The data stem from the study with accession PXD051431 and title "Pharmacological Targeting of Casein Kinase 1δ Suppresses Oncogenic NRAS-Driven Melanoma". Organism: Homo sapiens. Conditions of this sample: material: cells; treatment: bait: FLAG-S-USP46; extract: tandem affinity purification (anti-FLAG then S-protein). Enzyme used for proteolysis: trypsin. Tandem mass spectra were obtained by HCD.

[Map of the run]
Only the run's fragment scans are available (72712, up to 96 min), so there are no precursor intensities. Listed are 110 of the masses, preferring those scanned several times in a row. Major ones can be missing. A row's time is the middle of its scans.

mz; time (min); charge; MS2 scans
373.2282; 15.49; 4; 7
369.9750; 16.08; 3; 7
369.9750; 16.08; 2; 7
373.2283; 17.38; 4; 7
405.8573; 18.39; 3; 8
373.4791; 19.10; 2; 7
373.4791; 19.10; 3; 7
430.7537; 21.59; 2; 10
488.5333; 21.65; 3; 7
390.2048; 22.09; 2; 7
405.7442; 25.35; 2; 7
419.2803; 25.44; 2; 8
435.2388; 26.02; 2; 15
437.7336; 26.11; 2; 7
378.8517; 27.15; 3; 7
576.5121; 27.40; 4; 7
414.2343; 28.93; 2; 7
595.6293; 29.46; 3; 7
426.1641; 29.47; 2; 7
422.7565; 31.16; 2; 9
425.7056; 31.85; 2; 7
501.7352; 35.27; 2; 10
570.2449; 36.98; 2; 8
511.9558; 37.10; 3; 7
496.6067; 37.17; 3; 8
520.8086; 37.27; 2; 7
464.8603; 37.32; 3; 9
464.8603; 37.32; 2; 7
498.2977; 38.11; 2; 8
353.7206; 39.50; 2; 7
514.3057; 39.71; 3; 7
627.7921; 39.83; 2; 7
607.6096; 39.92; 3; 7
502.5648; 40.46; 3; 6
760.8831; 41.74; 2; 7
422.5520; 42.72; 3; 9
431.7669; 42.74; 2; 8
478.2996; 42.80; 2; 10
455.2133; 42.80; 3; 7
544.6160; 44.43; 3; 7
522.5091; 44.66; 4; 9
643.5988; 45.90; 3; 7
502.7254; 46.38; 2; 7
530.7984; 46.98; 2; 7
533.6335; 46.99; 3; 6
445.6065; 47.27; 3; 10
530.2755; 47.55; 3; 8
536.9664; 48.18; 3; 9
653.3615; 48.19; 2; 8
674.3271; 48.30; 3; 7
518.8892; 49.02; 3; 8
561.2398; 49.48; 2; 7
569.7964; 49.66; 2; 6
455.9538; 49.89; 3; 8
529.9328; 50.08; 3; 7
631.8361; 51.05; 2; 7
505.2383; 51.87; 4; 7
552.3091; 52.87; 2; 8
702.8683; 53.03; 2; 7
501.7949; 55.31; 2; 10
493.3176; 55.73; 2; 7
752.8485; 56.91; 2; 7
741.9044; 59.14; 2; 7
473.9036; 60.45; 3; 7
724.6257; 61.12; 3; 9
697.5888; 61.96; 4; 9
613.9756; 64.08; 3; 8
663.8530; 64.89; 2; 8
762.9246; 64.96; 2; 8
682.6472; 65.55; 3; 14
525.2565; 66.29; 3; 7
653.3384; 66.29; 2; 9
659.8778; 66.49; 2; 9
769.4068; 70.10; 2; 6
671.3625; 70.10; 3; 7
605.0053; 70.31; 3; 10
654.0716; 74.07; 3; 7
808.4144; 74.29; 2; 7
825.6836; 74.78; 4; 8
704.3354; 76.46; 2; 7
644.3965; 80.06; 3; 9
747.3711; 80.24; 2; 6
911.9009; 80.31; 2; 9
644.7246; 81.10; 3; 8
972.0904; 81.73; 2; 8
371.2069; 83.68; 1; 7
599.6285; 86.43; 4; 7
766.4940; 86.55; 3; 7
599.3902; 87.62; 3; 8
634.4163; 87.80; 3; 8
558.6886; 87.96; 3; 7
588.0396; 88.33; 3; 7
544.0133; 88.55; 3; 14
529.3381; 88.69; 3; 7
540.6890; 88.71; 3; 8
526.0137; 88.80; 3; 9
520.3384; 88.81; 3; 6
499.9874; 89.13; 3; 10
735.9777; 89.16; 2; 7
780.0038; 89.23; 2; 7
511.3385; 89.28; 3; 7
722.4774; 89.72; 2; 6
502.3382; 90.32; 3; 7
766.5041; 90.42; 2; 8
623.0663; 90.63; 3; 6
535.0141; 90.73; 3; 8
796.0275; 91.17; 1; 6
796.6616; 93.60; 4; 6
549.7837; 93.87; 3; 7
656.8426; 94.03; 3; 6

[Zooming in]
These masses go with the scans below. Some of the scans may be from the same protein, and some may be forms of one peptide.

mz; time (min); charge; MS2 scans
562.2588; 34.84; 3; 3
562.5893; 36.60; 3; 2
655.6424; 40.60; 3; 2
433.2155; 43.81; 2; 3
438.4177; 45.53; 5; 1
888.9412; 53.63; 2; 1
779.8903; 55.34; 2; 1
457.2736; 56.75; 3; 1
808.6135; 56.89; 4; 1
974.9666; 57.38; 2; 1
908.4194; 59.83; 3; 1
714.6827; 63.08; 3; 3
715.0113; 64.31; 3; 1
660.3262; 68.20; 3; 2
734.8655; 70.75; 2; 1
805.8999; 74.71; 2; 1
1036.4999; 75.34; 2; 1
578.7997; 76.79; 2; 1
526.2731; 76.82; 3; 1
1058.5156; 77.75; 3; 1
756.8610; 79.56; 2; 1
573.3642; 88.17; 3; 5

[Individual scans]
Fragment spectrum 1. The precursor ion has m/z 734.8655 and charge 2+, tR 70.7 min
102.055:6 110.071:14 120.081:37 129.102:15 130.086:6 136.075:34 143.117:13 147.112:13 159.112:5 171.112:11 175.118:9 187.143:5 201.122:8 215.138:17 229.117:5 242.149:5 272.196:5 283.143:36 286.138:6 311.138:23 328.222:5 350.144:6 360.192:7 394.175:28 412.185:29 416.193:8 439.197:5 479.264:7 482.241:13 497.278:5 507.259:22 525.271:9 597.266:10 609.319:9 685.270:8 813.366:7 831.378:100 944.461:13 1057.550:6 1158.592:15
Fragment annotation: 147.112: y1, 482.241: y4, 597.266: y5, 831.378: y7, 416.193: y7++, 944.461: y8, 1057.550: y9, 1158.592: y10, 311.138: b2, 412.185: b3, 525.271: b4, 129.102: y1-H2O, 130.086: y1-NH3, 813.366: y7-H2O, 394.175: b3-H2O, 507.259: b4-H2O, 283.143: a2, 187.143: int TL-CO, 215.138: int TL, 328.222: int TLI, 350.144: int PHD, 685.270: int PHDFGM, 110.071: imm. H, 120.081: imm. F, 136.075: imm. Y
Proposed peptides:
* FYTLIPHDFGMK | 99%
Protein: Poly [ADP-ribose] polymerase 1 (PARP1, P09874)

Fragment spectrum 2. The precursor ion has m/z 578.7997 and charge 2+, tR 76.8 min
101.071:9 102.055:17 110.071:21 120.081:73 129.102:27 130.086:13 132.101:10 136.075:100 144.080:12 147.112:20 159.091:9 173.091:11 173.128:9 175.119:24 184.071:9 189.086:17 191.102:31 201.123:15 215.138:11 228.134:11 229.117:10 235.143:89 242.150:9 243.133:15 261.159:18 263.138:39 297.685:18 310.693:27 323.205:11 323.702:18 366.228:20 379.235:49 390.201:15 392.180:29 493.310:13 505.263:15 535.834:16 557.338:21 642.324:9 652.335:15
Fragment annotation: 191.102: y2, 263.138: b2, 392.180: b3, 505.263: b4, 652.335: b5, 173.091: y2-H2O, 235.143: a2, 189.086: int ST, 201.123: int VE-CO, 215.138: int EL-CO, 228.134: int LN, 229.117: int VE, 243.133: int EL, 261.159: int LF, 390.201: int ELF, 102.055: imm. E, 120.081: imm. F, 136.075: imm. Y
Proposed peptides:
* YVELFLNSTA | 98%
Protein: Heterogeneous nuclear ribonucleoprotein H (HNRNPH1, P31943) (or a close relative)

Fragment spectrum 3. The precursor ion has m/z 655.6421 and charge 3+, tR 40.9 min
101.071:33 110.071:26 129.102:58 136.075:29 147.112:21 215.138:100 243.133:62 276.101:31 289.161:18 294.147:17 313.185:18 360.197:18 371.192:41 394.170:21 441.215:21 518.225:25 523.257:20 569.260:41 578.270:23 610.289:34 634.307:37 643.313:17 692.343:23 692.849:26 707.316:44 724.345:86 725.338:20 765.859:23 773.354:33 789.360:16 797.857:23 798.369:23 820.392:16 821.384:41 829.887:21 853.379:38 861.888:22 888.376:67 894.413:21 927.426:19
Fragment annotation: 147.112: y1, 294.147: y2, 441.215: y3, 578.270: y4, 707.316: y5, 820.392: y6, 724.345: y12++, 797.857: y13++, 861.888: y14++, 243.133: b2, 371.192: b3, 518.225: b4, 129.102: y1-H2O, 643.313: y5-CH4SO, 692.343: y12-CH4SO++, 765.859: y13-CH4SO++, 829.887: y14-CH4SO++, 853.379: y14-NH3++, 215.138: a2, 634.307: precursor-CH4SO+++, 276.101: int QM(ox), 313.185: int PSK, 101.071: imm. Q, 110.071: imm. H, 692.849: y12-CH4SO++ isotope
Proposed peptides:
* LEQM(ox)PSKEDAIEHFM(ox)K | 99%
Protein: Poly [ADP-ribose] polymerase 1 (PARP1, P09874)

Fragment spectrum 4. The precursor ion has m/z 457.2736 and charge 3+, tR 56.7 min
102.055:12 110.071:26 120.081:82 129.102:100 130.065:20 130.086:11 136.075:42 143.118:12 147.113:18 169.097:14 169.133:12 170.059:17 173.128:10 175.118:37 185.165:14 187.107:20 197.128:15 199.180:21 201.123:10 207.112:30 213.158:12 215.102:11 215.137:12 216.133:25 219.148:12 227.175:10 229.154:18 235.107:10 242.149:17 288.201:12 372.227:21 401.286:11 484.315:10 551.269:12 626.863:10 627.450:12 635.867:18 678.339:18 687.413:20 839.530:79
Fragment annotation: 175.118: y1, 288.201: y2, 401.286: y3, 627.450: y5, 839.530: y7, 484.315: y8++, 635.867: y11++, 215.102: b2, 626.863: y11-H2O++, 187.107: a2
Proposed peptides:
* VDTSKPDILILR | 99%
Protein: Glypican-4 (GPC4, O75487)

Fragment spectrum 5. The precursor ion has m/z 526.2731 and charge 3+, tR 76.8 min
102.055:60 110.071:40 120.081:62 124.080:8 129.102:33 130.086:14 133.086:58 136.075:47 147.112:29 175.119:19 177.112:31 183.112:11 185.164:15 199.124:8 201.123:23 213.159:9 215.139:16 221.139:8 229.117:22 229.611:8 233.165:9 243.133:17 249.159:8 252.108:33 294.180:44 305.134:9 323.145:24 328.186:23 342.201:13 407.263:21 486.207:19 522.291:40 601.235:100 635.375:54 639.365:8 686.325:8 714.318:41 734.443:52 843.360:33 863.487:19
Fragment annotation: 147.112: y1, 294.180: y2, 407.263: y3, 522.291: y4, 635.375: y5, 734.443: y6, 863.487: y7, 252.108: b2, 323.145: b3, 486.207: b4, 601.235: b5, 714.318: b6, 843.360: b7, 129.102: y1-H2O, 130.086: y1-NH3, 305.134: b3-H2O, 686.325: a6, 185.164: int VI-CO, 201.123: int DL-CO, 213.159: int VI, 215.139: int LE-CO, 229.117: int DL, 243.133: int LE, 328.186: int VID, 342.201: int LEV, 102.055: imm. E, 110.071: imm. H, 120.081: imm. F, 136.075: imm. Y
Proposed peptides:
* HNAYDLEVIDIFK | 99%
Protein: Poly [ADP-ribose] polymerase 1 (PARP1, P09874)

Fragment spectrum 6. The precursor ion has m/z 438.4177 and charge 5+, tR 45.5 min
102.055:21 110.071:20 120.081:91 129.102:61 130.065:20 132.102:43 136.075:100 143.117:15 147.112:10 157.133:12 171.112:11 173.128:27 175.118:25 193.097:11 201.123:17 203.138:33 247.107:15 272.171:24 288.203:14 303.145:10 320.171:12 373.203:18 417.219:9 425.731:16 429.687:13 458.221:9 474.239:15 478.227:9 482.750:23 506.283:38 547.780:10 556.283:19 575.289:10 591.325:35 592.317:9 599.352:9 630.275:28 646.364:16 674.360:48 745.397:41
Fragment annotation: 175.118: y1, 272.171: y2, 506.283: y4, 425.731: y7++, 482.750: y8++, 556.283: y9++, 417.219: y7-NH3++, 474.239: y8-NH3++, 102.055: imm. E, 110.071: imm. H, 120.081: imm. F, 136.075: imm. Y
Proposed peptides:
* LKNWEEGGYFNTDKPHPR | 90%
Protein: Fatty acid CoA ligase Acsl3 (ACSL3, O95573)

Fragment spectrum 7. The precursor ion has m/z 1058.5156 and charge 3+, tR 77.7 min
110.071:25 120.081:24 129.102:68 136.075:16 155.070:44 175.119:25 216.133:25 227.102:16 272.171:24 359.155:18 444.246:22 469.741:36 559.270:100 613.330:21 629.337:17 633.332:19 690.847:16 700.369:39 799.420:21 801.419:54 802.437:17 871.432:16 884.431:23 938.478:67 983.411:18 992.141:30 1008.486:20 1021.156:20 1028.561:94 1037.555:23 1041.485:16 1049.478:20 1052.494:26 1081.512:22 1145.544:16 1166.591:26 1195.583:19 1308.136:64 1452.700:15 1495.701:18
Fragment annotation: 175.119: y1, 272.171: y2, 629.337: y5, 700.369: y6, 801.419: y7, 938.478: y8, 469.741: y8++, 1037.555: y9, 1166.591: y10, 633.332: y11++, 690.847: y12++, 1495.701: y13, 871.432: y15++, 1081.512: y18++, 1145.544: y19++, 1308.136: y22++, 444.246: b4, 559.270: b5, 884.431: b8, 1052.494: precursor-H2O+++, 216.133: int SK, 227.102: int PE, 359.155: int KDD, 110.071: imm. H, 120.081: imm. F
Proposed peptides:
* ISKDDPEVQFSWFVDDVEVHTAQTQPR | 99%

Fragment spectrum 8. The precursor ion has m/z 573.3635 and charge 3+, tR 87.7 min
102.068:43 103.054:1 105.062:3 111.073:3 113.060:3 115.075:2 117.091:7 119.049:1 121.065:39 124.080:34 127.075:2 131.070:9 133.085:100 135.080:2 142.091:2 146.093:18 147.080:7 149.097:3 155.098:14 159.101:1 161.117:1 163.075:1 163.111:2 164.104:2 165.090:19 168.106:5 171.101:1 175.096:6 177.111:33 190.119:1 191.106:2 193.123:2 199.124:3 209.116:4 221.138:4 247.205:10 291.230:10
Fragment annotation: no assignments
Proposed peptides: unidentified

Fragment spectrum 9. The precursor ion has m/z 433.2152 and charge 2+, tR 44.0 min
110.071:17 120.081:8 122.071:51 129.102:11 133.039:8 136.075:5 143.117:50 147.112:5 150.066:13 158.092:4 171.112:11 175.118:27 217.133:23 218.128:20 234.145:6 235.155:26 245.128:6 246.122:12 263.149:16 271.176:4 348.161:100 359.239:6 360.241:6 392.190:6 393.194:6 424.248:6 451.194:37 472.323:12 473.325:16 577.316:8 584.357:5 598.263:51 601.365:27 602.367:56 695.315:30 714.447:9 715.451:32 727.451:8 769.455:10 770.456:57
Fragment annotation: 147.112: y1, 234.145: y2, 451.194: y4, 598.263: y5, 695.315: y6, 348.161: y6++, 171.112: b2, 129.102: y1-H2O, 143.117: a2, 120.081: imm. F
Proposed peptides:
* GLPFGC(cam)SK | 99%
Protein: Heterogeneous nuclear ribonucleoprotein H (HNRNPH1, P31943) (or a close relative)

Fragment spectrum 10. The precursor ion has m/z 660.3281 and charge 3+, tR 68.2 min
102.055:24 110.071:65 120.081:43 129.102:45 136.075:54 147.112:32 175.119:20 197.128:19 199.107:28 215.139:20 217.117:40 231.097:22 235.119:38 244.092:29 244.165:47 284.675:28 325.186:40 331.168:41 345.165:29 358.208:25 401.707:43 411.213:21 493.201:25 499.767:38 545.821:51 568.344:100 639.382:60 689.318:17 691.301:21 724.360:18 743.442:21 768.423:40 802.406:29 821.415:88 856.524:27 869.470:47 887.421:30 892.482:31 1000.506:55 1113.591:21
Fragment annotation: 147.112: y1, 724.360: y6, 821.415: y7, 411.213: y7++, 244.092: b3, 129.102: y1-H2O, 102.055: imm. E, 110.071: imm. H, 120.081: imm. F, 136.075: imm. Y
Proposed peptides:
* AGDM(ox)VYIVGHVPPGFFEK | 60%
Protein: Acid sphingomyelinase-like phosphodiesterase 3b (SMPDL3B, Q92485), if the peptide is right

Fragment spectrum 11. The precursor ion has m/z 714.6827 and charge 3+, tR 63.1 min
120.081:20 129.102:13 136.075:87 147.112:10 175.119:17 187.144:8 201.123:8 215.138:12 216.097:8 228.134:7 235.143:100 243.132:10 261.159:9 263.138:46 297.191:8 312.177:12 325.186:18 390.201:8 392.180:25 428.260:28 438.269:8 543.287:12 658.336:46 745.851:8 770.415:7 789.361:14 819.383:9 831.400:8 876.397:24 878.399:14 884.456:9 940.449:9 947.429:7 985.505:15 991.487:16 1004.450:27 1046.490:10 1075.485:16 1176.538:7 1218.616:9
Compared with scan 2, the neutral mass is about 985.44 Da heavier. Shared peaks include that scan's b2 and b3. Shifted by that mass: that scan's y2 to 1176.538 (y12 here).
Fragment annotation: 175.119: y1, 312.177: y2, 789.361: y7, 876.397: y8, 947.429: y9, 1004.450: y10, 1075.485: y11, 1176.538: y12, 745.851: y15++, 819.383: y16++, 940.449: y18++, 263.138: b2, 392.180: b3, 235.143: a2, 215.138: int EL-CO, 216.097: int GAS, 228.134: int LN, 243.132: int EL, 261.159: int LF, 390.201: int ELF, 120.081: imm. F, 136.075: imm. Y
Proposed peptides:
* YVELFLNSTAGASGGAYEHR | 99%
Protein: Heterogeneous nuclear ribonucleoprotein H (HNRNPH1, P31943)
Further peaks fit a co-eluting peptide: KAC(cam)ADATLSQITNNIDPVGR (3+), giving 428.260: y4, 543.287: y5, 770.415: y7, 831.400: b8, 884.456: y8, 985.505: y9, 1046.490: b10

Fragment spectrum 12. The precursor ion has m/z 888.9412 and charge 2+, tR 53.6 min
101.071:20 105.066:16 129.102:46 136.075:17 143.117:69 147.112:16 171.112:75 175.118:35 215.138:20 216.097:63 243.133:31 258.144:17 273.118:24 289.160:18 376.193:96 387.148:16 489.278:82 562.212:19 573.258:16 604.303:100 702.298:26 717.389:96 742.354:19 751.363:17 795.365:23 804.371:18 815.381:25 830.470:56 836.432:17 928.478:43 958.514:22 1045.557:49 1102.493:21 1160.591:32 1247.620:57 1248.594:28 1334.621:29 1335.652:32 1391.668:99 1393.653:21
Fragment annotation: 175.118: y1, 289.160: y2, 376.193: y3, 489.278: y4, 604.303: y5, 717.389: y6, 830.470: y7, 1045.557: y9, 1160.591: y10, 1247.620: y11, 1391.668: y13, 171.112: b2, 258.144: b3, 751.363: y14-H2O++, 795.365: y15-NH3++, 143.117: a2, 216.097: int SQ, 273.118: int SQG, 101.071: imm. Q
Proposed peptides:
* AVSQGSSDSQILDLSNR | 99%
Protein: Poly [ADP-ribose] polymerase 1 (PARP1, P09874)

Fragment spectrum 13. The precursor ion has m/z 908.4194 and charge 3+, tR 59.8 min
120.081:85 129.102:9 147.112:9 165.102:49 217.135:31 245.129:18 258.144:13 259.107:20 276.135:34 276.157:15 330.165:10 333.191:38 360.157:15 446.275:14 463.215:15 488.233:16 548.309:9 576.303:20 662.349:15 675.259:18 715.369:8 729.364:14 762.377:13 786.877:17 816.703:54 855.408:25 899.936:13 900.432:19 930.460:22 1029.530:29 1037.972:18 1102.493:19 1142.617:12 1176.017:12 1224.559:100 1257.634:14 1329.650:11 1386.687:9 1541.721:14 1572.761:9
Fragment annotation: 855.408: y14++, 1037.972: y17++, 1102.493: y18++, 1176.017: y19++, 1224.559: y20++, 816.703: y20+++, 276.135: b2, 259.107: b2-NH3, 120.081: imm. F
Proposed peptides:
* FQPFESYDSRPC(cam)LPEHNPYRPS | 60%
Protein: A-kinase anchor protein 8 (AKAP8, O43823), if the peptide is right

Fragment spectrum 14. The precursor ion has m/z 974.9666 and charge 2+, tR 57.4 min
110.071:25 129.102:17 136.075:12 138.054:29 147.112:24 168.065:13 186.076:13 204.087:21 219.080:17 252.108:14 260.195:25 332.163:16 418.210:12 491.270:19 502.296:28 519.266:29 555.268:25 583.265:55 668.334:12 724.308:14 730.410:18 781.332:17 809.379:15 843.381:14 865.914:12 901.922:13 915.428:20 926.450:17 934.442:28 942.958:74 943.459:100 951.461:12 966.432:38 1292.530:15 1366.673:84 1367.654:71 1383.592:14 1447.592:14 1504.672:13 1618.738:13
Fragment annotation: 147.112: y1, 260.195: y2, 502.296: y4, 730.410: y6, 1366.673: y11, 809.379: y13++, 865.914: y14++, 219.080: b2, 332.163: b3, 583.265: b5, 843.381: b7, 724.308: b12++, 781.332: b13++, 901.922: b15++, 129.102: y1-H2O, 519.266: b5-CH4SO, 926.450: b8-CH4SO, 555.268: a5, 942.958: precursor-CH4SO++, 110.071: imm. H, 136.075: imm. Y, 943.459: precursor-CH4SO++ isotope
Proposed peptides:
* M(ox)ALNHPYFNDLDNQIK | 99%
Protein: Cyclin-dependent kinase 1 (CDK1, P06493)

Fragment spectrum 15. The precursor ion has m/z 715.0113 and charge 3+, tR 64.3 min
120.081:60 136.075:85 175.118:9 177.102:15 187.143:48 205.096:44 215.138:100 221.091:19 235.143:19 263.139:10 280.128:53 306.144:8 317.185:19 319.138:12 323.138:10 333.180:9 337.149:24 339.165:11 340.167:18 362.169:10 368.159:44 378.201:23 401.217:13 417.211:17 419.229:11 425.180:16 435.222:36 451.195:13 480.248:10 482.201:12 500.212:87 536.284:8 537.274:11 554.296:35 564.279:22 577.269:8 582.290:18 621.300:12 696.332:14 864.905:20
Fragment annotation: no assignments
Proposed peptides: no confident match

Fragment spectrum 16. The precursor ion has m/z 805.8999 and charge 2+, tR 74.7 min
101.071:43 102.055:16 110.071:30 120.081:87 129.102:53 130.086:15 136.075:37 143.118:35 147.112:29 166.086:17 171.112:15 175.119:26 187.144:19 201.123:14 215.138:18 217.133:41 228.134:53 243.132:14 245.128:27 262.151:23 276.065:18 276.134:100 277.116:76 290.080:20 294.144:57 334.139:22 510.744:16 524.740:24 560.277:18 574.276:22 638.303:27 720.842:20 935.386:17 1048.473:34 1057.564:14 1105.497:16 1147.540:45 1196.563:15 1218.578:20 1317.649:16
Relative to scan 9, this peptide measures about 745.37 Da heavier. Recurring here: scan 9's b2. Moved by the same mass, divided by the ion's charge: scan 9's y4 to 1196.563 (y10 here), y6++ to 720.842 (y12++ here).
Fragment annotation: 166.086: y1, 294.144: y2, 1196.563: y10, 720.842: y12++, 171.112: b2, 1105.497: b10, 1218.578: b11, 1317.649: b12, 276.134: y2-H2O, 277.116: y2-NH3, 143.118: a2, 101.071: imm. Q, 102.055: imm. E, 120.081: imm. F
Proposed peptides:
* GLPFGC(cam)SKEEIVQF | 90%
Protein: Heterogeneous nuclear ribonucleoprotein H (HNRNPH1, P31943) (or a close relative)

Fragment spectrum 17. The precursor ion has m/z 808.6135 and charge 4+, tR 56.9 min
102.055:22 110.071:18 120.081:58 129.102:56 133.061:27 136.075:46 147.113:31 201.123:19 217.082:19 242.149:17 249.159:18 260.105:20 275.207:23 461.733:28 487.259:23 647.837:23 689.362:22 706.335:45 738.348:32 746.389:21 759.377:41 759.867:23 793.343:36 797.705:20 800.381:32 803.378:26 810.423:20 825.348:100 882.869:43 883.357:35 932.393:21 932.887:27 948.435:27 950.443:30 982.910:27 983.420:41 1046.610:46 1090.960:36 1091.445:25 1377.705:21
Fragment annotation: 147.113: y1, 275.207: y2, 825.348: y15++, 882.869: y16++, 932.393: y17++, 982.910: y18++, 1090.960: y20++, 706.335: b6, 803.378: b7, 129.102: y1-H2O, 249.159: a2, 102.055: imm. E, 120.081: imm. F, 136.075: imm. Y, 932.887: y17++ isotope, 983.420: y18++ isotope
Proposed peptides:
* YLKGEDPFTSETVDPEM(ox)EGDDNLGGEDKK | 90%
Protein: A-kinase anchor protein 8 (AKAP8, O43823)

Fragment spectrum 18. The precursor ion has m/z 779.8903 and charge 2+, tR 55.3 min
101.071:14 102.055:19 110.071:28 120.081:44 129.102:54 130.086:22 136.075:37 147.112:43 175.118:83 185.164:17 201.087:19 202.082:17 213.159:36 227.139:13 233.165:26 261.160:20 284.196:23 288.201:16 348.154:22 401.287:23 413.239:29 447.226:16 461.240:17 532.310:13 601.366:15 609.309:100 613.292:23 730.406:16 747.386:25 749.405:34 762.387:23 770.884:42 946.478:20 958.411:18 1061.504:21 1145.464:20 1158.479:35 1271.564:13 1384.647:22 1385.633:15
Fragment annotation: 175.118: y1, 288.201: y2, 401.287: y3, 601.366: y5, 730.406: y6, 946.478: y8, 1061.504: y9, 609.309: y10++, 227.139: b2, 613.292: b5, 958.411: b8, 1158.479: b10, 1271.564: b11, 1384.647: b12, 770.884: precursor-H2O++, 201.087: int EA, 102.055: imm. E
Proposed peptides:
* (fo)-VVDRDSEEAEIIR | 60%
Protein: Poly [ADP-ribose] polymerase 1 (PARP1, P09874), if the peptide is right

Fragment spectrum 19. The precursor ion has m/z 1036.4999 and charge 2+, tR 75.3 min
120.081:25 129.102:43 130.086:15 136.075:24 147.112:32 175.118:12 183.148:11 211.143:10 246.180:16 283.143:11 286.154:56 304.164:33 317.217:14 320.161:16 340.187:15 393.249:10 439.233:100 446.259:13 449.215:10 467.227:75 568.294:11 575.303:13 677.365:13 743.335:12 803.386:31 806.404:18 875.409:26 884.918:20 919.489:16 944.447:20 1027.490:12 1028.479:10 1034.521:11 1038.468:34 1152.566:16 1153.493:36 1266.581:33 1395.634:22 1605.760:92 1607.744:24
Fragment annotation: 147.112: y1, 246.180: y2, 317.217: y3, 446.259: y4, 575.303: y5, 875.409: y8, 1038.468: y9, 1153.493: y10, 1266.581: y11, 1395.634: y12, 1605.760: y14, 803.386: y14++, 884.918: y15++, 304.164: b2, 467.227: b3, 677.365: b5, 806.404: b6, 919.489: b7, 1034.521: b8, 130.086: y1-NH3, 286.154: b2-H2O, 449.215: b3-H2O, 129.102: a1, 439.233: a3, 1027.490: precursor-H2O++, 183.148: int PL-CO, 211.143: int PL, 340.187: int PLE, 568.294: int PLEID, 120.081: imm. F, 136.075: imm. Y
Proposed peptides:
* (fo)-KFYPLEIDYGQDEEAVK | 85%
Protein: Poly [ADP-ribose] polymerase 1 (PARP1, P09874)

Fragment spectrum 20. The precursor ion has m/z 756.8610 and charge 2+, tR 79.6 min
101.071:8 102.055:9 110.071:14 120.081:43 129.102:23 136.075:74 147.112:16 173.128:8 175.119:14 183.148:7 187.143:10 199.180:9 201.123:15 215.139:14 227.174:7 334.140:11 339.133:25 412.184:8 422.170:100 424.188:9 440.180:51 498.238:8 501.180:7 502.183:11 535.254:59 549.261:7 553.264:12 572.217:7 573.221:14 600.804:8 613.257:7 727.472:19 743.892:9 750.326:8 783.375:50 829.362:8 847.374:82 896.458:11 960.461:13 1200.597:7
Fragment annotation: 147.112: y1, 498.238: y4, 613.257: y5, 750.326: y6, 847.374: y7, 424.188: y7++, 960.461: y8, 339.133: b2, 440.180: b3, 553.264: b4, 129.102: y1-H2O, 334.140: y3-NH3, 783.375: y7-CH4SO, 829.362: y7-H2O, 896.458: y8-CH4SO, 422.170: b3-H2O, 535.254: b4-H2O, 412.184: a3, 187.143: int TL-CO, 199.180: int LI-CO, 215.139: int TL, 227.174: int LI, 110.071: imm. H, 120.081: imm. F, 136.075: imm. Y
Proposed peptides:
* (fo)-FYTLIPHDFGM(ox)K | 90%
Protein: Poly [ADP-ribose] polymerase 1 (PARP1, P09874)

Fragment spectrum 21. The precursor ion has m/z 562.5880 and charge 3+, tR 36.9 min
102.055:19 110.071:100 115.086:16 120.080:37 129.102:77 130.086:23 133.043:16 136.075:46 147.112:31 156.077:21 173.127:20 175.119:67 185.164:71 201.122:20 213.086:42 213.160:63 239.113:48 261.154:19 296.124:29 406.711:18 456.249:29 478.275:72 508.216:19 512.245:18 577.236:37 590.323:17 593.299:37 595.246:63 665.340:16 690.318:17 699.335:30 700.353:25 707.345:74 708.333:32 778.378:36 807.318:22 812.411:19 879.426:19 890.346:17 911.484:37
Fragment annotation: 175.119: y1, 478.275: y4, 593.299: y5, 707.345: y6, 778.378: y7, 879.426: y8, 239.113: b2, 508.216: b5, 595.246: b6, 807.318: b8, 690.318: y6-NH3, 577.236: b6-H2O, 890.346: b9-H2O, 213.086: int PN(deam), 110.071: imm. H, 120.080: imm. F
Proposed peptides:
* HTGPN(deam)SPDTANDGFVR | 95%
Protein: Heterogeneous nuclear ribonucleoprotein H (HNRNPH1, P31943) (or a close relative)

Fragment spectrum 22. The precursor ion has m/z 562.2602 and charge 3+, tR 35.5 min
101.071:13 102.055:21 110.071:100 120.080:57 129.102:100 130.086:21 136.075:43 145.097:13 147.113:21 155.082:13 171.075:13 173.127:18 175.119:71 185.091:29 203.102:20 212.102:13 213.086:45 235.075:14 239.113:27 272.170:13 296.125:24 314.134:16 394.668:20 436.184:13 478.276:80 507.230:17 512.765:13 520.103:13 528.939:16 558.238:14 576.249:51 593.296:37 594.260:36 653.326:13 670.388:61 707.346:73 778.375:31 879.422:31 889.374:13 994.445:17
Against scan 21, the neutral mass is about 0.98 Da lighter. The peaks in common include scan 21's b2, y1, y4, y5, y6, y7 and y8. Shifted by that mass: scan 21's b5 to 507.230, b6 to 594.260.
Fragment annotation: 175.119: y1, 478.276: y4, 593.296: y5, 707.346: y6, 778.375: y7, 879.422: y8, 994.445: y9, 239.113: b2, 507.230: b5, 594.260: b6, 576.249: b6-H2O, 394.668: b8-H2O++, 889.374: b9-H2O, 155.082: int GP, 185.091: int SP, 212.102: int PN, 213.086: int PD, 296.125: int PDT-H2O, 314.134: int PDT, 110.071: imm. H, 120.080: imm. F
Proposed peptides:
* HTGPNSPDTANDGFVR | 99%
Protein: Heterogeneous nuclear ribonucleoprotein H (HNRNPH1, P31943) (or a close relative)

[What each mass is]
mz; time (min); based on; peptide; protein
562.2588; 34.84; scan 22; HTGPNSPDTANDGFVR; HNRNPH1 (or a close relative)
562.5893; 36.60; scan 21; HTGPN(deam)SPDTANDGFVR; HNRNPH1 (or a close relative)
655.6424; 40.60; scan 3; LEQM(ox)PSKEDAIEHFM(ox)K; PARP1
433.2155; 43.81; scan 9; GLPFGC(cam)SK; HNRNPH1 (or a close relative)
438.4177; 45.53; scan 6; LKNWEEGGYFNTDKPHPR; ACSL3
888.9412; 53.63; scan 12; AVSQGSSDSQILDLSNR; PARP1
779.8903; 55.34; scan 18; (fo)-VVDRDSEEAEIIR (uncertain); PARP1, if the peptide is right
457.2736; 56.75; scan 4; VDTSKPDILILR; GPC4
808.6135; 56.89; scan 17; YLKGEDPFTSETVDPEM(ox)EGDDNLGGEDKK; AKAP8
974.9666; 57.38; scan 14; M(ox)ALNHPYFNDLDNQIK; CDK1
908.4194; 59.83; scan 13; FQPFESYDSRPC(cam)LPEHNPYRPS (uncertain); AKAP8, if the peptide is right
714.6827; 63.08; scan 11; YVELFLNSTAGASGGAYEHR; HNRNPH1
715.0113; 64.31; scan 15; no label; -
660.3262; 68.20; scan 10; AGDM(ox)VYIVGHVPPGFFEK (uncertain); SMPDL3B, if the peptide is right
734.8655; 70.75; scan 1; FYTLIPHDFGMK; PARP1
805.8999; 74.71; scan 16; GLPFGC(cam)SKEEIVQF; HNRNPH1 (or a close relative)
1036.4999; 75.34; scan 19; (fo)-KFYPLEIDYGQDEEAVK; PARP1
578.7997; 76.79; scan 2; YVELFLNSTA; HNRNPH1 (or a close relative)
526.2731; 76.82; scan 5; HNAYDLEVIDIFK; PARP1
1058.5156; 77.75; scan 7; ISKDDPEVQFSWFVDDVEVHTAQTQPR; -
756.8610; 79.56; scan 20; (fo)-FYTLIPHDFGM(ox)K; PARP1
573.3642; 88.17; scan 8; likely a PEG-type polymer or detergent, one of a series with steps of C2H4O; -

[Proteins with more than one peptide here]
- Scans 1, 3, 5, 12, 19 and 20: 5 peptides of Poly [ADP-ribose] polymerase 1 (PARP1, P09874). These scans cover residues 601-616, 637-653, 719-747 and 826-838 of its 1014 residues. Scan 18 may belong here too.
- Scans 2, 9, 11, 16, 21 and 22: 5 peptides of Heterogeneous nuclear ribonucleoprotein H (HNRNPH1, P31943). These scans cover residues 99-114, 117-130 and 356-375 of its 449 residues. 4 of the peptides could also come from a close relative.